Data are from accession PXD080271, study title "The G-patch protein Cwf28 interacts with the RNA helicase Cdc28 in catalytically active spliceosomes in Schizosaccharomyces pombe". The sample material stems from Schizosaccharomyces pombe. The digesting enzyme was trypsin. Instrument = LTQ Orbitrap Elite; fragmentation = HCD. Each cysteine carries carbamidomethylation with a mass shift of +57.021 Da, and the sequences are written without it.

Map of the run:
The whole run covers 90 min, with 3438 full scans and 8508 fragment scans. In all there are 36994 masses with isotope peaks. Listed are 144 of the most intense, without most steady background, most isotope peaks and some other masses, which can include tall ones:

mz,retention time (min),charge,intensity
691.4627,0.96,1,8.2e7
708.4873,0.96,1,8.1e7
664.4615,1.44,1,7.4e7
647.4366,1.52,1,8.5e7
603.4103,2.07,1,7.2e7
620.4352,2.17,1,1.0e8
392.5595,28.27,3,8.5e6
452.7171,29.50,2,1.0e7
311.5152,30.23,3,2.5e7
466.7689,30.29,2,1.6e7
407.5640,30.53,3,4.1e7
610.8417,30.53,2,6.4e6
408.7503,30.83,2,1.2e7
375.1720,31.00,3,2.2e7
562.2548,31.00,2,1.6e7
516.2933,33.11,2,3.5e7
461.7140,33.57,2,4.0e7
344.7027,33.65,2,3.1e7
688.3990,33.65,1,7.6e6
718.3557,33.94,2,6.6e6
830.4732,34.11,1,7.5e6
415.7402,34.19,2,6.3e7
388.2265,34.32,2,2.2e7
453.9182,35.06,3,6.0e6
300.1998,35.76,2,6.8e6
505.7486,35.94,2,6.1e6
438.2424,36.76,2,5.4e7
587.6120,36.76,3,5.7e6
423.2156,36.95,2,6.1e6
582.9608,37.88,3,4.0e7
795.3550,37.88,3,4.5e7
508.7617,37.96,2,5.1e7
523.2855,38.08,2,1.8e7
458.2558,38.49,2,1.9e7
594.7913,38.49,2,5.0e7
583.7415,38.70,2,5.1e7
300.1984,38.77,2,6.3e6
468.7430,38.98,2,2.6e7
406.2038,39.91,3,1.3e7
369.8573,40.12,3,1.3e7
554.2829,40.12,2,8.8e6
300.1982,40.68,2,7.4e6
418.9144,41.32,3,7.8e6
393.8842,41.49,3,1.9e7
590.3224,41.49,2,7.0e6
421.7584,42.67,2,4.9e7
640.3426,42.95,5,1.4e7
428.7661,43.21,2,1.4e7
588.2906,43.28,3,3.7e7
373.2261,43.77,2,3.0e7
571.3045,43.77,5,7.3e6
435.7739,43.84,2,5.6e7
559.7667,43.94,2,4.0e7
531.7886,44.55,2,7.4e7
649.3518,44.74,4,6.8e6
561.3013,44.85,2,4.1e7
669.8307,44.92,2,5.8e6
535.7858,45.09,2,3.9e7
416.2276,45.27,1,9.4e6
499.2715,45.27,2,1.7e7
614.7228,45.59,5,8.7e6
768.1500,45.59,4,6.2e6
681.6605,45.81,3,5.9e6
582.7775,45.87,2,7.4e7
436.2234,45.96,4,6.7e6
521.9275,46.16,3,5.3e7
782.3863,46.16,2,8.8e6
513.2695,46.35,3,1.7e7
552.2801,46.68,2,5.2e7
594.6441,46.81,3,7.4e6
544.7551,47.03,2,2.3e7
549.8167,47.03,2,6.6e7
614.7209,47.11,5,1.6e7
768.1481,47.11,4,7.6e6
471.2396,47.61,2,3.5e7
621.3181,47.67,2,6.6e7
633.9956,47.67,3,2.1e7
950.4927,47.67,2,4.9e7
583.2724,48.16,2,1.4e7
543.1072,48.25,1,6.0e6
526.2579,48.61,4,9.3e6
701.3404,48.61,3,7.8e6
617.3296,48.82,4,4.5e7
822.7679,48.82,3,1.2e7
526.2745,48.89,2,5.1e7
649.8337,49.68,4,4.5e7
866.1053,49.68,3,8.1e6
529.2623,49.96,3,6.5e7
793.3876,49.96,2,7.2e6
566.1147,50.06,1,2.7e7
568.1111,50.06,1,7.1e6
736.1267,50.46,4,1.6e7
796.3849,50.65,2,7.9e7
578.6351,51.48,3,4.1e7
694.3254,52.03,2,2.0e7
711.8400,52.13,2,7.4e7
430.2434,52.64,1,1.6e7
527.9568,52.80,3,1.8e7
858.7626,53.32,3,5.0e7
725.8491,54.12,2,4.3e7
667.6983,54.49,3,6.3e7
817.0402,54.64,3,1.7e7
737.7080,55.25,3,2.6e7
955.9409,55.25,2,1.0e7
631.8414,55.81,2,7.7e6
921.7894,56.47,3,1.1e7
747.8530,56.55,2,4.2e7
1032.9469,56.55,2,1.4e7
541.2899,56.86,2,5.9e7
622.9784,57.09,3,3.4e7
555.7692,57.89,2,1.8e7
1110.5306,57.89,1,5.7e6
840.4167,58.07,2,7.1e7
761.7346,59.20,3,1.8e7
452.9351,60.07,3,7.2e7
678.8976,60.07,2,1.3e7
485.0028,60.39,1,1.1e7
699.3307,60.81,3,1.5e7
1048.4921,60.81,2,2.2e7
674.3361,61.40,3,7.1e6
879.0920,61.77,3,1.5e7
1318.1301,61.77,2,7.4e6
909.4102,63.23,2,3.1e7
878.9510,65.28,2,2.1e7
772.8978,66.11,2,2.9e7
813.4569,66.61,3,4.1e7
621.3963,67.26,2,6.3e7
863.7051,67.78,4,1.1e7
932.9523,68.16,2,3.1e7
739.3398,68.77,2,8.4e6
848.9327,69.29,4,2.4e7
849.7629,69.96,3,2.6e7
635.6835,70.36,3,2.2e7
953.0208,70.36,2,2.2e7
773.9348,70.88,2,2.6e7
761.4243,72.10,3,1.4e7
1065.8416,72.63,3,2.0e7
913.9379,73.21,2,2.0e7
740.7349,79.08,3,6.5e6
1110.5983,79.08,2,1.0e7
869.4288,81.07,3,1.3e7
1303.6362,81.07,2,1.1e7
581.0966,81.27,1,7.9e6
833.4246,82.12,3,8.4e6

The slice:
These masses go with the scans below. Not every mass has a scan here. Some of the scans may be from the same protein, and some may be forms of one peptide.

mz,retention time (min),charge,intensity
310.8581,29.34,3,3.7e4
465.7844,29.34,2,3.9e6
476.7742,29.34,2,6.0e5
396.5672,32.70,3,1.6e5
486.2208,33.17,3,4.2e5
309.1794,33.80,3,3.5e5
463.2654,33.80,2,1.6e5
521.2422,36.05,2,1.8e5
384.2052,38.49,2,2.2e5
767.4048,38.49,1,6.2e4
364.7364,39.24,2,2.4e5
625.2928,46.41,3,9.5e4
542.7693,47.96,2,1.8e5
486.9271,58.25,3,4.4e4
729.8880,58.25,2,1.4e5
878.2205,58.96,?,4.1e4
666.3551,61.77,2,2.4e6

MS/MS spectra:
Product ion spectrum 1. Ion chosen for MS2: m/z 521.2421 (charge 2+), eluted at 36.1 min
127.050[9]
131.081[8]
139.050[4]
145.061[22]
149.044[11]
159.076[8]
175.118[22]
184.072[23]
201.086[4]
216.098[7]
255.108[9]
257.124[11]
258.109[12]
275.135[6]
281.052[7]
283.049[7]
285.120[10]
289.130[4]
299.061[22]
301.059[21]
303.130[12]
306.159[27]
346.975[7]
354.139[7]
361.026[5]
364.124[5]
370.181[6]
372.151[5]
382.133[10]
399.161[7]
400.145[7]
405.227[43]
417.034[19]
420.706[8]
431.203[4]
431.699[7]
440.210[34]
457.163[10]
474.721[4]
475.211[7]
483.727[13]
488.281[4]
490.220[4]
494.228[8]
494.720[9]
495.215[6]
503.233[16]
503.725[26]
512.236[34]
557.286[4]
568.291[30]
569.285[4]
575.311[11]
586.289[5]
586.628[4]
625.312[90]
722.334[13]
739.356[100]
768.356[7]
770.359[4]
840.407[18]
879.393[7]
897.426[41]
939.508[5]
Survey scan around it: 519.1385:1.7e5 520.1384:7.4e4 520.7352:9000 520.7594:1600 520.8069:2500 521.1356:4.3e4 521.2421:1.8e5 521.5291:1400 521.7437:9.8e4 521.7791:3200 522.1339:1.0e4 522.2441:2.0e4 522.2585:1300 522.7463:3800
Best candidate: GSGTNGYVMR [high]
From: Pre-mRNA-splicing factor cwf21 (cwf21, O14161)
Peak assignments: 175.118 is y1 +R, 306.159 is y2 +M, 405.227 is y3 +V, 568.291 is y4 +Y, 625.312 is y5 +G, 739.356 is y6 +N, 370.181 is y6²⁺, 840.407 is y7 +T, 420.706 is y7²⁺, 897.426 is y8 +G, 145.061 is b2 +GS, 303.130 is b4 +GT, 289.130 is y2-NH3, 722.334 is y6-NH3, 440.210 is y8-H2O²⁺, 483.727 is y9-H2O²⁺, 127.050 is b2-H2O, 184.072 is b3-H2O, 285.120 is b4-H2O, 399.161 is b5-H2O, 400.145 is b5-NH3, 457.163 is b6-NH3, 275.135 is a4, 512.236 is prec-H2O²⁺, 131.081 is int(GT-CO), 159.076 is int(GT), 216.098 is int(TN)

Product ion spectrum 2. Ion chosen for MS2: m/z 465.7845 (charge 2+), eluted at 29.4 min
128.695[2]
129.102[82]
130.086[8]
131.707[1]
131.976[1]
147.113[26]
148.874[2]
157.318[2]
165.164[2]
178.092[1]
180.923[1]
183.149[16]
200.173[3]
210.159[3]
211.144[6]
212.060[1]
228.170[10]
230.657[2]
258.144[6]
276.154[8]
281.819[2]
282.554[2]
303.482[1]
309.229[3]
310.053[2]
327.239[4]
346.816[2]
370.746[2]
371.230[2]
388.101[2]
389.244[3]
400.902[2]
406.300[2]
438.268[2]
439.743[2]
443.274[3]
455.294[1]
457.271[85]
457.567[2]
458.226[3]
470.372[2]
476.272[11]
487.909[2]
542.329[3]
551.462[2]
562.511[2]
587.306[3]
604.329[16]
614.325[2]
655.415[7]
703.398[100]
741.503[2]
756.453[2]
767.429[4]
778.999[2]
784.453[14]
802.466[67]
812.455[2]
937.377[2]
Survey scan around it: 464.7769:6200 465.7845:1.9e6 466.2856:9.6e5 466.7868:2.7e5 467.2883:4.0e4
Best candidate: KVVQSLEK [high]
From: Small ribosomal subunit protein eS19A (rps1901, P58234) (or a close relative)
Peak assignments: 147.113 is y1 +K, 276.154 is y2 +E, 389.244 is y3 +L, 476.272 is y4 +S, 604.329 is y5 +Q, 703.398 is y6 +V, 802.466 is y7 +V, 228.170 is b2 +KV, 327.239 is b3 +V, 455.294 is b4 +Q, 542.329 is b5 +S, 655.415 is b6 +L, 784.453 is b7 +E, 129.102 is y1-H2O, 130.086 is y1-NH3, 258.144 is y2-H2O, 371.230 is y3-H2O, 587.306 is y5-NH3, 210.159 is b2-H2O, 211.144 is b2-NH3, 309.229 is b3-H2O, 438.268 is b4-NH3, 767.429 is b7-NH3, 200.173 is a2, 457.271 is prec-NH3²⁺, 458.226 is int(QSLE)

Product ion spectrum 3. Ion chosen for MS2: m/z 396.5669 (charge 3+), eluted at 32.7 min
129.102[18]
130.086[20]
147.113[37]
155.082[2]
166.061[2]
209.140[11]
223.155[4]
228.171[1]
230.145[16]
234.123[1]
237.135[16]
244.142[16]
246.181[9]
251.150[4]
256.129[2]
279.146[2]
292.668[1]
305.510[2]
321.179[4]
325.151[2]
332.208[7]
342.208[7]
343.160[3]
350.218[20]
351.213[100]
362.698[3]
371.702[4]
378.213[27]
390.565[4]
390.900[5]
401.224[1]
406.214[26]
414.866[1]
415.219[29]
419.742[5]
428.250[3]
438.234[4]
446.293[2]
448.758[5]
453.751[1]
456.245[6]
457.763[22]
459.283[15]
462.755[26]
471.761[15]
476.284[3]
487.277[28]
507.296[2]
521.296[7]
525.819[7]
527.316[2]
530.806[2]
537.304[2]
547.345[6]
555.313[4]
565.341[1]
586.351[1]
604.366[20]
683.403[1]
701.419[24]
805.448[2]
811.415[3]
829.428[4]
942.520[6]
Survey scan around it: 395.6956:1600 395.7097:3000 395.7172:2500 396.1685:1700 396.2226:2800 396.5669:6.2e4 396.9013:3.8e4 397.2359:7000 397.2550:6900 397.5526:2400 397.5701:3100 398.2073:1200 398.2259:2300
Best candidate: HVIHPGTSLVK [low]; or HVIHPGTSIVK [low]
From: Large ribosomal subunit protein eL33B (rpl35a, Q9USG6) (or a close relative)
Peak assignments, assuming the first: 147.113 is y1 +K, 246.181 is y2 +V, 446.293 is y4 +SL, 547.345 is y5 +T, 604.366 is y6 +G, 701.419 is y7 +P, 351.213 is y7²⁺, 419.742 is y8²⁺ +H, 476.284 is y9²⁺ +I, 525.819 is y10²⁺ +V, 237.135 is b2 +HV, 350.218 is b3 +I, 487.277 is b4 +H, 244.142 is b4²⁺, 292.668 is b5²⁺ +P, 321.179 is b6²⁺ +G, 371.702 is b7²⁺ +T, 829.428 is b8 +S, 415.219 is b8²⁺, 942.520 is b9 +L, 471.761 is b9²⁺, 521.296 is b10²⁺ +V, 129.102 is y1-H2O, 130.086 is y1-NH3, 228.171 is y2-H2O, 586.351 is y6-H2O, 683.403 is y7-H2O, 342.208 is y7-H2O²⁺, 332.208 is b3-H2O, 362.698 is b7-H2O²⁺, 811.415 is b8-H2O, 406.214 is b8-H2O²⁺, 462.755 is b9-H2O²⁺, 209.140 is a2, 459.283 is a4, 390.565 is prec-H2O³⁺, 155.082 is int(PG), 223.155 is int(IH-CO), 251.150 is int(IH), 256.129 is int(PGT), 343.160 is int(PGTS), 456.245 is int(PGTSL), 555.313 is int(PGTSLV), 390.900 is prec-H2O³⁺ M+1

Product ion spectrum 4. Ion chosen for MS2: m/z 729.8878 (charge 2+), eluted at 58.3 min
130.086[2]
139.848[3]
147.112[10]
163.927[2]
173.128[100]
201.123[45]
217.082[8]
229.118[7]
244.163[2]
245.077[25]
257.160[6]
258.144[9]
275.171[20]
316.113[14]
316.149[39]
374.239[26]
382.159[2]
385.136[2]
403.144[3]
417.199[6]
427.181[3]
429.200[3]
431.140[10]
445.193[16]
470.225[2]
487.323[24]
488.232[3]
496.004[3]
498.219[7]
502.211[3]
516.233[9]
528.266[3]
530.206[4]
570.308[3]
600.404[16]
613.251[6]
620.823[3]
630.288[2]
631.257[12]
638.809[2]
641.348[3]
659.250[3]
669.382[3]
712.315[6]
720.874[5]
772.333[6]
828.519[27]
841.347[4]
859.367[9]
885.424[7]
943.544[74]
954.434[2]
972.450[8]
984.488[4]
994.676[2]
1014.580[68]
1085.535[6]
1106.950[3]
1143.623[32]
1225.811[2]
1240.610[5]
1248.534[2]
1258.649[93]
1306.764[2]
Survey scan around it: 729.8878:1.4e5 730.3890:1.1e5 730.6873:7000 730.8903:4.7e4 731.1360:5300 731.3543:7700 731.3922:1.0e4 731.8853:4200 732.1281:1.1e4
Best candidate: SLDEADVEILVQK [high]
From: Pre-mRNA-splicing factor cwf21 (cwf21, O14161)
Peak assignments: 147.112 is y1 +K, 275.171 is y2 +Q, 374.239 is y3 +V, 487.323 is y4 +L, 600.404 is y5 +I, 828.519 is y7 +VE, 943.544 is y8 +D, 1014.580 is y9 +A, 1143.623 is y10 +E, 1258.649 is y11 +D, 201.123 is b2 +SL, 316.149 is b3 +D, 445.193 is b4 +E, 516.233 is b5 +A, 631.257 is b6 +D, 859.367 is b8 +VE, 972.450 is b9 +I, 1085.535 is b10 +L, 130.086 is y1-NH3, 257.160 is y2-H2O, 258.144 is y2-NH3, 620.823 is y11-H2O²⁺, 427.181 is b4-H2O, 498.219 is b5-H2O, 613.251 is b6-H2O, 712.315 is b7-H2O, 954.434 is b9-H2O, 173.128 is a2, 417.199 is a4, 488.232 is a5, 720.874 is prec-H2O²⁺, 217.082 is int(DE-CO), 229.118 is int(LD), 245.077 is int(DE), 316.113 is int(DEA), 429.200 is int(LDEA), 431.140 is int(DEAD)

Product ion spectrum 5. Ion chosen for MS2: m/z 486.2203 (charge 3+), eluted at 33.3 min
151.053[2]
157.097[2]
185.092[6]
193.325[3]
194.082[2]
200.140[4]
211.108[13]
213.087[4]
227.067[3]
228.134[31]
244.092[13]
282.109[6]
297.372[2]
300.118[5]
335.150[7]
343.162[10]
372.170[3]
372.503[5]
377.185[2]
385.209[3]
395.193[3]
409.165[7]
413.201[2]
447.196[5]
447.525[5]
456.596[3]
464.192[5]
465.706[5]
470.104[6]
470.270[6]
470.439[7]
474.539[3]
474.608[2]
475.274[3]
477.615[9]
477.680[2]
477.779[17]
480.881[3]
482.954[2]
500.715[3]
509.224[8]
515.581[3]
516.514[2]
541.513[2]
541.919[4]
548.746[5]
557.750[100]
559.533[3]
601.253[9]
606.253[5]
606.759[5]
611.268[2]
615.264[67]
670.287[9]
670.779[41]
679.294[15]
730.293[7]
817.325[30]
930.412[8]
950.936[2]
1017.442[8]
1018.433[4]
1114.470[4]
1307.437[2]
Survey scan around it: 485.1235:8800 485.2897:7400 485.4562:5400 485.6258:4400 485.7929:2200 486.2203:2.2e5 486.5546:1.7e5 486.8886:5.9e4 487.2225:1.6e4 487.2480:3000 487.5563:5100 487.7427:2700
Best candidate: VQDPSISEHECR [high]
From: Pre-mRNA-splicing factor cwf21 (cwf21, O14161)
Peak assignments: 335.150 is y2 +CR, 464.192 is y3 +E, 601.253 is y4 +H, 730.293 is y5 +E, 817.325 is y6 +S, 409.165 is y6²⁺, 930.412 is y7 +I, 465.706 is y7²⁺, 1017.442 is y8 +S, 509.224 is y8²⁺, 557.750 is y9²⁺ +P, 372.170 is y9³⁺, 615.264 is y10²⁺ +D, 679.294 is y11²⁺ +Q, 228.134 is b2 +VQ, 343.162 is b3 +D, 500.715 is y8-NH3²⁺, 548.746 is y9-H2O²⁺, 670.287 is y11-H2O²⁺, 670.779 is y11-NH3²⁺, 211.108 is b2-NH3, 200.140 is a2, 157.097 is int(PS-CO), 185.092 is int(PS), 213.087 is int(DP), 244.092 is int(QD), 282.109 is int(DPS-H2O), 300.118 is int(DPS), 385.209 is int(PSIS), 413.201 is int(DPSI)

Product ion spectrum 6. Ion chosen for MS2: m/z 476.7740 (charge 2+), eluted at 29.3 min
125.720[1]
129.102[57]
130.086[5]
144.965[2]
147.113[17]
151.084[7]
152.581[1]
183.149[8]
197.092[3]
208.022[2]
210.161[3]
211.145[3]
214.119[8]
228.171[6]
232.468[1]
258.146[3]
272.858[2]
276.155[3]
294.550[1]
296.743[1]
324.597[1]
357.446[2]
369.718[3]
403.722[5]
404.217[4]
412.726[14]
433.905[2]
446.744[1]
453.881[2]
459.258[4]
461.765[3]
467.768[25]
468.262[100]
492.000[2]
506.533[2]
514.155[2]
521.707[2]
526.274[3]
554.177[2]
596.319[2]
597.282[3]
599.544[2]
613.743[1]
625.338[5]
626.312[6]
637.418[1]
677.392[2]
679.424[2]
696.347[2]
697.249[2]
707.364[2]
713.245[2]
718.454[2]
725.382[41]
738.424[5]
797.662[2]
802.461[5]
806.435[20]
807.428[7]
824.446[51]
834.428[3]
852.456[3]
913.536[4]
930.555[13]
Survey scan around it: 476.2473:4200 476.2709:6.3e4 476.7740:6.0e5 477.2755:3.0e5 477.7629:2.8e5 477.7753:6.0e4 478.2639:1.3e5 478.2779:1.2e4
Best candidate: unknown

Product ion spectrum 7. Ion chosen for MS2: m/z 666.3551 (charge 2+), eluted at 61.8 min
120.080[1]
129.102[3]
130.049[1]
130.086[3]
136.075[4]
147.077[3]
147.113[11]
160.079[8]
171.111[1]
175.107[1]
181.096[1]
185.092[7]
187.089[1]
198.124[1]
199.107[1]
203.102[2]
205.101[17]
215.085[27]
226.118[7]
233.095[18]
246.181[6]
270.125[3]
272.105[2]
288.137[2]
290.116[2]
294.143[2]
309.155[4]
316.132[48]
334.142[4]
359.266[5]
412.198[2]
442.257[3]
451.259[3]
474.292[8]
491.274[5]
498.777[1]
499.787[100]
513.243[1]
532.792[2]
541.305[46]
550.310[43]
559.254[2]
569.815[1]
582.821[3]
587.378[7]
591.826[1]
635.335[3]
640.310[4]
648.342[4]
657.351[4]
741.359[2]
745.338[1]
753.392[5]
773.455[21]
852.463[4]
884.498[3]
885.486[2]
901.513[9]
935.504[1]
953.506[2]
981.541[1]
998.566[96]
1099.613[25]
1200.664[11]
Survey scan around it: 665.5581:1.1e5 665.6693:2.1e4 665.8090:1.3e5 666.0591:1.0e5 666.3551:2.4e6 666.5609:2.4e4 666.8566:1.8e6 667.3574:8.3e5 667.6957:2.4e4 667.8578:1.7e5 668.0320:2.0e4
Best candidate: MTTPQWIDIVK [high]
From: Small ribosomal subunit protein eS19A (rps1901, P58234) (or a close relative)
Peak assignments: 147.113 is y1 +K, 246.181 is y2 +V, 359.266 is y3 +I, 474.292 is y4 +D, 587.378 is y5 +I, 773.455 is y6 +W, 901.513 is y7 +Q, 451.259 is y7²⁺, 998.566 is y8 +P, 499.787 is y8²⁺, 1099.613 is y9 +T, 550.310 is y9²⁺, 1200.664 is y10 +T, 233.095 is b2 +MT, 334.142 is b3 +T, 559.254 is b5 +PQ, 745.338 is b6 +W, 129.102 is y1-H2O, 130.086 is y1-NH3, 442.257 is y7-H2O²⁺, 981.541 is y8-NH3, 491.274 is y8-NH3²⁺, 541.305 is y9-H2O²⁺, 591.826 is y10-H2O²⁺, 215.085 is b2-H2O, 316.132 is b3-H2O, 205.101 is a2, 657.351 is prec-H2O²⁺, 171.111 is int(TP-CO), 175.107 is int(TT-CO), 181.096 is int(TP-H2O), 185.092 is int(TT-H2O), 198.124 is int(PQ-CO), 199.107 is int(TP), 203.102 is int(TT), 226.118 is int(PQ), 412.198 is int(PQW), 513.243 is int(TPQW), 640.310 is int(PQWID), 753.392 is int(PQWIDI)

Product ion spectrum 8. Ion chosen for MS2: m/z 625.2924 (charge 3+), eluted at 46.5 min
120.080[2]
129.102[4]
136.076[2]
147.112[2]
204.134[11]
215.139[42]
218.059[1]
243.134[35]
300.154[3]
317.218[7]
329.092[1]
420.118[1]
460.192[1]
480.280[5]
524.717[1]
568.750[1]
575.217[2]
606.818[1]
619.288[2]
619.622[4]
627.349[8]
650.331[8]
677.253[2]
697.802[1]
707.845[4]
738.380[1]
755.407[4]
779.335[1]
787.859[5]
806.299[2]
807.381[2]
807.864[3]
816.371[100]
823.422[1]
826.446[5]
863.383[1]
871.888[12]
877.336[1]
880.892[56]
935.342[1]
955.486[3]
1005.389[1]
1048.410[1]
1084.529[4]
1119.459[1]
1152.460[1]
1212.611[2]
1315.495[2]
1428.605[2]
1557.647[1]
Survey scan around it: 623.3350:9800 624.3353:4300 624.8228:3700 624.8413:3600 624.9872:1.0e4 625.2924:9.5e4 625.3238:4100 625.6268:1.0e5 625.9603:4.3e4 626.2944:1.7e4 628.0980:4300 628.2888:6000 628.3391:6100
Best candidate: IEGCDSKEEAQFYLGK [high]
From: Large ribosomal subunit protein eL33B (rpl35a, Q9USG6) (or a close relative)
Peak assignments: 147.112 is y1 +K, 204.134 is y2 +G, 317.218 is y3 +L, 480.280 is y4 +Y, 627.349 is y5 +F, 755.407 is y6 +Q, 826.446 is y7 +A, 955.486 is y8 +E, 1084.529 is y9 +E, 606.818 is y10²⁺ +K, 650.331 is y11²⁺ +S, 707.845 is y12²⁺ +D, 787.859 is y13²⁺ +C, 816.371 is y14²⁺ +G, 880.892 is y15²⁺ +E, 243.134 is b2 +IE, 300.154 is b3 +G, 575.217 is b5 +CD, 524.717 is b9²⁺, 1119.459 is b10 +A, 697.802 is b12²⁺ +QF, 1557.647 is b13 +Y, 779.335 is b13²⁺, 129.102 is y1-H2O, 738.380 is y6-NH3, 807.864 is y14-NH3²⁺, 871.888 is y15-H2O²⁺, 215.139 is a2, 619.288 is prec-H2O³⁺, 619.622 is prec-NH3³⁺, 218.059 is int(GC), 420.118 is int(GCDS), 120.080 is Imm-F, 136.076 is Imm-Y

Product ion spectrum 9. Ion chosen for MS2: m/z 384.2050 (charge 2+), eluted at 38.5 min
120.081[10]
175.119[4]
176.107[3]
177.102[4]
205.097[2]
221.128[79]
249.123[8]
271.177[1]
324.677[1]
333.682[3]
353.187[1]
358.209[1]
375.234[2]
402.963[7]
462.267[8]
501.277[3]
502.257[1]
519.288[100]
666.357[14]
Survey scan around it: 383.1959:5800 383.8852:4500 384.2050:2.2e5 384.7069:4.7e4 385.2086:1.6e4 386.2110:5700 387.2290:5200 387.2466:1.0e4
Best candidate: TFGSSLR [high]
From: Large ribosomal subunit protein eL33B (rpl35a, Q9USG6)
Peak assignments: 175.119 is y1 +R, 375.234 is y3 +SL, 462.267 is y4 +S, 519.288 is y5 +G, 666.357 is y6 +F, 333.682 is y6²⁺, 249.123 is b2 +TF, 271.177 is y2-NH3, 358.209 is y3-NH3, 501.277 is y5-H2O, 502.257 is y5-NH3, 324.677 is y6-H2O²⁺, 221.128 is a2, 177.102 is int(FG-CO), 205.097 is int(FG), 120.081 is Imm-F

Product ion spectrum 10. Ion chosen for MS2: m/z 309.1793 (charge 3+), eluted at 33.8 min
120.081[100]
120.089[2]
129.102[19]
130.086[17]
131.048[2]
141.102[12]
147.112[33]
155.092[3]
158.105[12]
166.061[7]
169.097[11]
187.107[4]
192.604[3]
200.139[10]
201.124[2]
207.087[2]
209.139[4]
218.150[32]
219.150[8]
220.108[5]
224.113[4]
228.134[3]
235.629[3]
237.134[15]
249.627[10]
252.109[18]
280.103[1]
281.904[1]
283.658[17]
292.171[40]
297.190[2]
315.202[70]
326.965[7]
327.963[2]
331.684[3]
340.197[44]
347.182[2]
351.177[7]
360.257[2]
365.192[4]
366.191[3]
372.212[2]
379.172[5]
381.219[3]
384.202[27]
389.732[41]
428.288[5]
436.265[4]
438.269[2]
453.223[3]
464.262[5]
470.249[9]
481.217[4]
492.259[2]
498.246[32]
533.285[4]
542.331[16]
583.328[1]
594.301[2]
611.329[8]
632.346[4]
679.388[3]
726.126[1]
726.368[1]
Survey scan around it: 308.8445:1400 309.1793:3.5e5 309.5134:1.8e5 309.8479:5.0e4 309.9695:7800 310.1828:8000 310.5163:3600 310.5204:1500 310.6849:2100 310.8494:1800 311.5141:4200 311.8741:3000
Best candidate: FVHNLPAK [high]
From: Large ribosomal subunit protein eL33B (rpl35a, Q9USG6)
Peak assignments: 147.112 is y1 +K, 218.150 is y2 +A, 315.202 is y3 +P, 158.105 is y3²⁺, 428.288 is y4 +L, 542.331 is y5 +N, 679.388 is y6 +H, 340.197 is y6²⁺, 389.732 is y7²⁺ +V, 384.202 is b3 +FVH, 192.604 is b3²⁺, 498.246 is b4 +N, 249.627 is b4²⁺, 611.329 is b5 +L, 129.102 is y1-H2O, 130.086 is y1-NH3, 200.139 is y2-H2O, 201.124 is y2-NH3, 297.190 is y3-H2O, 331.684 is y6-NH3²⁺, 381.219 is y7-NH3²⁺, 366.191 is b3-H2O, 481.217 is b4-NH3, 594.301 is b5-NH3, 219.150 is a2, 470.249 is a4, 141.102 is int(PA-CO), 169.097 is int(PA), 209.139 is int(VH-CO), 224.113 is int(HN-CO), 228.134 is int(NL), 237.134 is int(VH), 252.109 is int(HN), 351.177 is int(VHN), 365.192 is int(HNL), 464.262 is int(VHNL), 120.081 is Imm-F

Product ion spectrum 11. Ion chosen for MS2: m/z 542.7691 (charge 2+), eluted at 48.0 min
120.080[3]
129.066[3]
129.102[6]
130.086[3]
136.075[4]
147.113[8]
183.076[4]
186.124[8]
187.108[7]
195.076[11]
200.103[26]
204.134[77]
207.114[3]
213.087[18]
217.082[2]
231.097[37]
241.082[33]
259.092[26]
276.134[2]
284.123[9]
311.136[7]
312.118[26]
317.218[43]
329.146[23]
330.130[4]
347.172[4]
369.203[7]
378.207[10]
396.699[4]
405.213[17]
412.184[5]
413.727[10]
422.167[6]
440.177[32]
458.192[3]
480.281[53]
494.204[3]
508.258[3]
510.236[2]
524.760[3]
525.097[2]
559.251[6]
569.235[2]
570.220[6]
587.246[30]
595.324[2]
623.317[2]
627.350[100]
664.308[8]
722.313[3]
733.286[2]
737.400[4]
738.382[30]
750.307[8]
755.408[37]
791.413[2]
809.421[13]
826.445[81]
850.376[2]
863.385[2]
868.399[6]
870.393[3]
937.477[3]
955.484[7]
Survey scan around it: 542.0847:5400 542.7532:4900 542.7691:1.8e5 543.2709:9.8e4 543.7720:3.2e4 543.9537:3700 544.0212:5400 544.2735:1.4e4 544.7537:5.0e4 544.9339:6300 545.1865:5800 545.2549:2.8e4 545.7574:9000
Against scan 8, this peptide measures about 789.33 Da lighter. Shared peaks include scan 8's y1, y2, y3, y4, y5, y6, y7 and y8. Moved by the same mass: scan 8's b10 to 330.130 (b3 here).
Best candidate: EEAQFYLGK [high]
From: Large ribosomal subunit protein eL33B (rpl35a, Q9USG6) (or a close relative)
Peak assignments: 147.113 is y1 +K, 204.134 is y2 +G, 317.218 is y3 +L, 480.281 is y4 +Y, 627.350 is y5 +F, 755.408 is y6 +Q, 378.207 is y6²⁺, 826.445 is y7 +A, 413.727 is y7²⁺, 955.484 is y8 +E, 259.092 is b2 +EE, 330.130 is b3 +A, 458.192 is b4 +Q, 129.102 is y1-H2O, 130.086 is y1-NH3, 186.124 is y2-H2O, 187.108 is y2-NH3, 738.382 is y6-NH3, 809.421 is y7-NH3, 405.213 is y7-NH3²⁺, 937.477 is y8-H2O, 241.082 is b2-H2O, 312.118 is b3-H2O, 440.177 is b4-H2O, 587.246 is b5-H2O, 750.307 is b6-H2O, 863.385 is b7-H2O, 231.097 is a2, 200.103 is int(AQ), 276.134 is int(QF), 311.136 is int(FY), 329.146 is int(EAQ), 347.172 is int(AQF), 510.236 is int(AQFY), 120.080 is Imm-F, 136.075 is Imm-Y

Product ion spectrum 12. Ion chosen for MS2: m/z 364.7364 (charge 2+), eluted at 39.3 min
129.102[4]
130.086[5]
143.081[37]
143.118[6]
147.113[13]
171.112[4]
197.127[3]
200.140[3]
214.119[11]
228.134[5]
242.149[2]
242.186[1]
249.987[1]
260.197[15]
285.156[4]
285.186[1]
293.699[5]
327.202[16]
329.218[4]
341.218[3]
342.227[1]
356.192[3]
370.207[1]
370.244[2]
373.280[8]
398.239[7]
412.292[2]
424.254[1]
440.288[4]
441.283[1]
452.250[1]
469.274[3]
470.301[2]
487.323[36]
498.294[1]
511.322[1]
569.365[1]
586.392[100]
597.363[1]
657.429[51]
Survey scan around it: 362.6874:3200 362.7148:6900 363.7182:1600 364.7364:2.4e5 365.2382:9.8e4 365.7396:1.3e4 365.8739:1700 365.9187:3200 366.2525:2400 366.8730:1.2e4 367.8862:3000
Best candidate: AAVNIIK [high]
From: Large ribosomal subunit protein eL32A (rpl3202, P79015)
Peak assignments: 147.113 is y1 +K, 260.197 is y2 +I, 373.280 is y3 +I, 487.323 is y4 +N, 586.392 is y5 +V, 293.699 is y5²⁺, 657.429 is y6 +A, 329.218 is y6²⁺, 143.081 is b2 +AA, 242.149 is b3 +V, 356.192 is b4 +N, 469.274 is b5 +I, 129.102 is y1-H2O, 130.086 is y1-NH3, 242.186 is y2-H2O, 470.301 is y4-NH3, 569.365 is y5-NH3, 285.186 is y5-NH3²⁺, 452.250 is b5-NH3, 441.283 is a5, 143.118 is int(AV-CO), 171.112 is int(AV), 200.140 is int(NI-CO), 214.119 is int(VN), 228.134 is int(NI), 285.156 is int(AVN), 327.202 is int(VNI), 341.218 is int(NII), 398.239 is int(AVNI), 440.288 is int(VNII)

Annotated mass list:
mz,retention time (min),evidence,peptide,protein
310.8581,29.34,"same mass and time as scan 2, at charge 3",KVVQSLEK,rps1901 (or a close relative)
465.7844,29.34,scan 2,KVVQSLEK,rps1901 (or a close relative)
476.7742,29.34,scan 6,unknown,-
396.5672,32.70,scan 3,HVIHPGTSLVK (I or L uncertain),rpl35a (or a close relative)
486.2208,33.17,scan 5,VQDPSISEHECR,cwf21
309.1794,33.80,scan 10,FVHNLPAK,rpl35a
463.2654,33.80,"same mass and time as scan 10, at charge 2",FVHNLPAK,rpl35a
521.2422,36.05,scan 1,GSGTNGYVMR,cwf21
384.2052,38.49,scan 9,TFGSSLR,rpl35a
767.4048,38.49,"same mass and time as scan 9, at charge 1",TFGSSLR,rpl35a
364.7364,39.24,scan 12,AAVNIIK,rpl3202
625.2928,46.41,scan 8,IEGCDSKEEAQFYLGK,rpl35a (or a close relative)
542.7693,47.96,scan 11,EEAQFYLGK,rpl35a (or a close relative)
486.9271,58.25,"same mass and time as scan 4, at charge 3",SLDEADVEILVQK,cwf21
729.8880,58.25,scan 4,SLDEADVEILVQK,cwf21
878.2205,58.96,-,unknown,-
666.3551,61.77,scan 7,MTTPQWIDIVK,rps1901 (or a close relative)

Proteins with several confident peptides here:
- Scans 1, 4 and 5: 3 peptides of Pre-mRNA-splicing factor cwf21 (cwf21, O14161). These scans cover residues 13-22, 49-60 and 118-130 of its 293 residues.
- Scans 2 and 7: 2 peptides of Small ribosomal subunit protein eS19A (rps1901, P58234). These scans cover residues 28-38 and 102-109 of its 144 residues. Each could also come from a close relative.
- Scans 3, 8, 9, 10 and 11: 5 peptides of Large ribosomal subunit protein eL33B (rpl35a, Q9USG6). These scans cover residues 22-48 and 86-100 of its 108 residues. 3 of the peptides could also come from a close relative.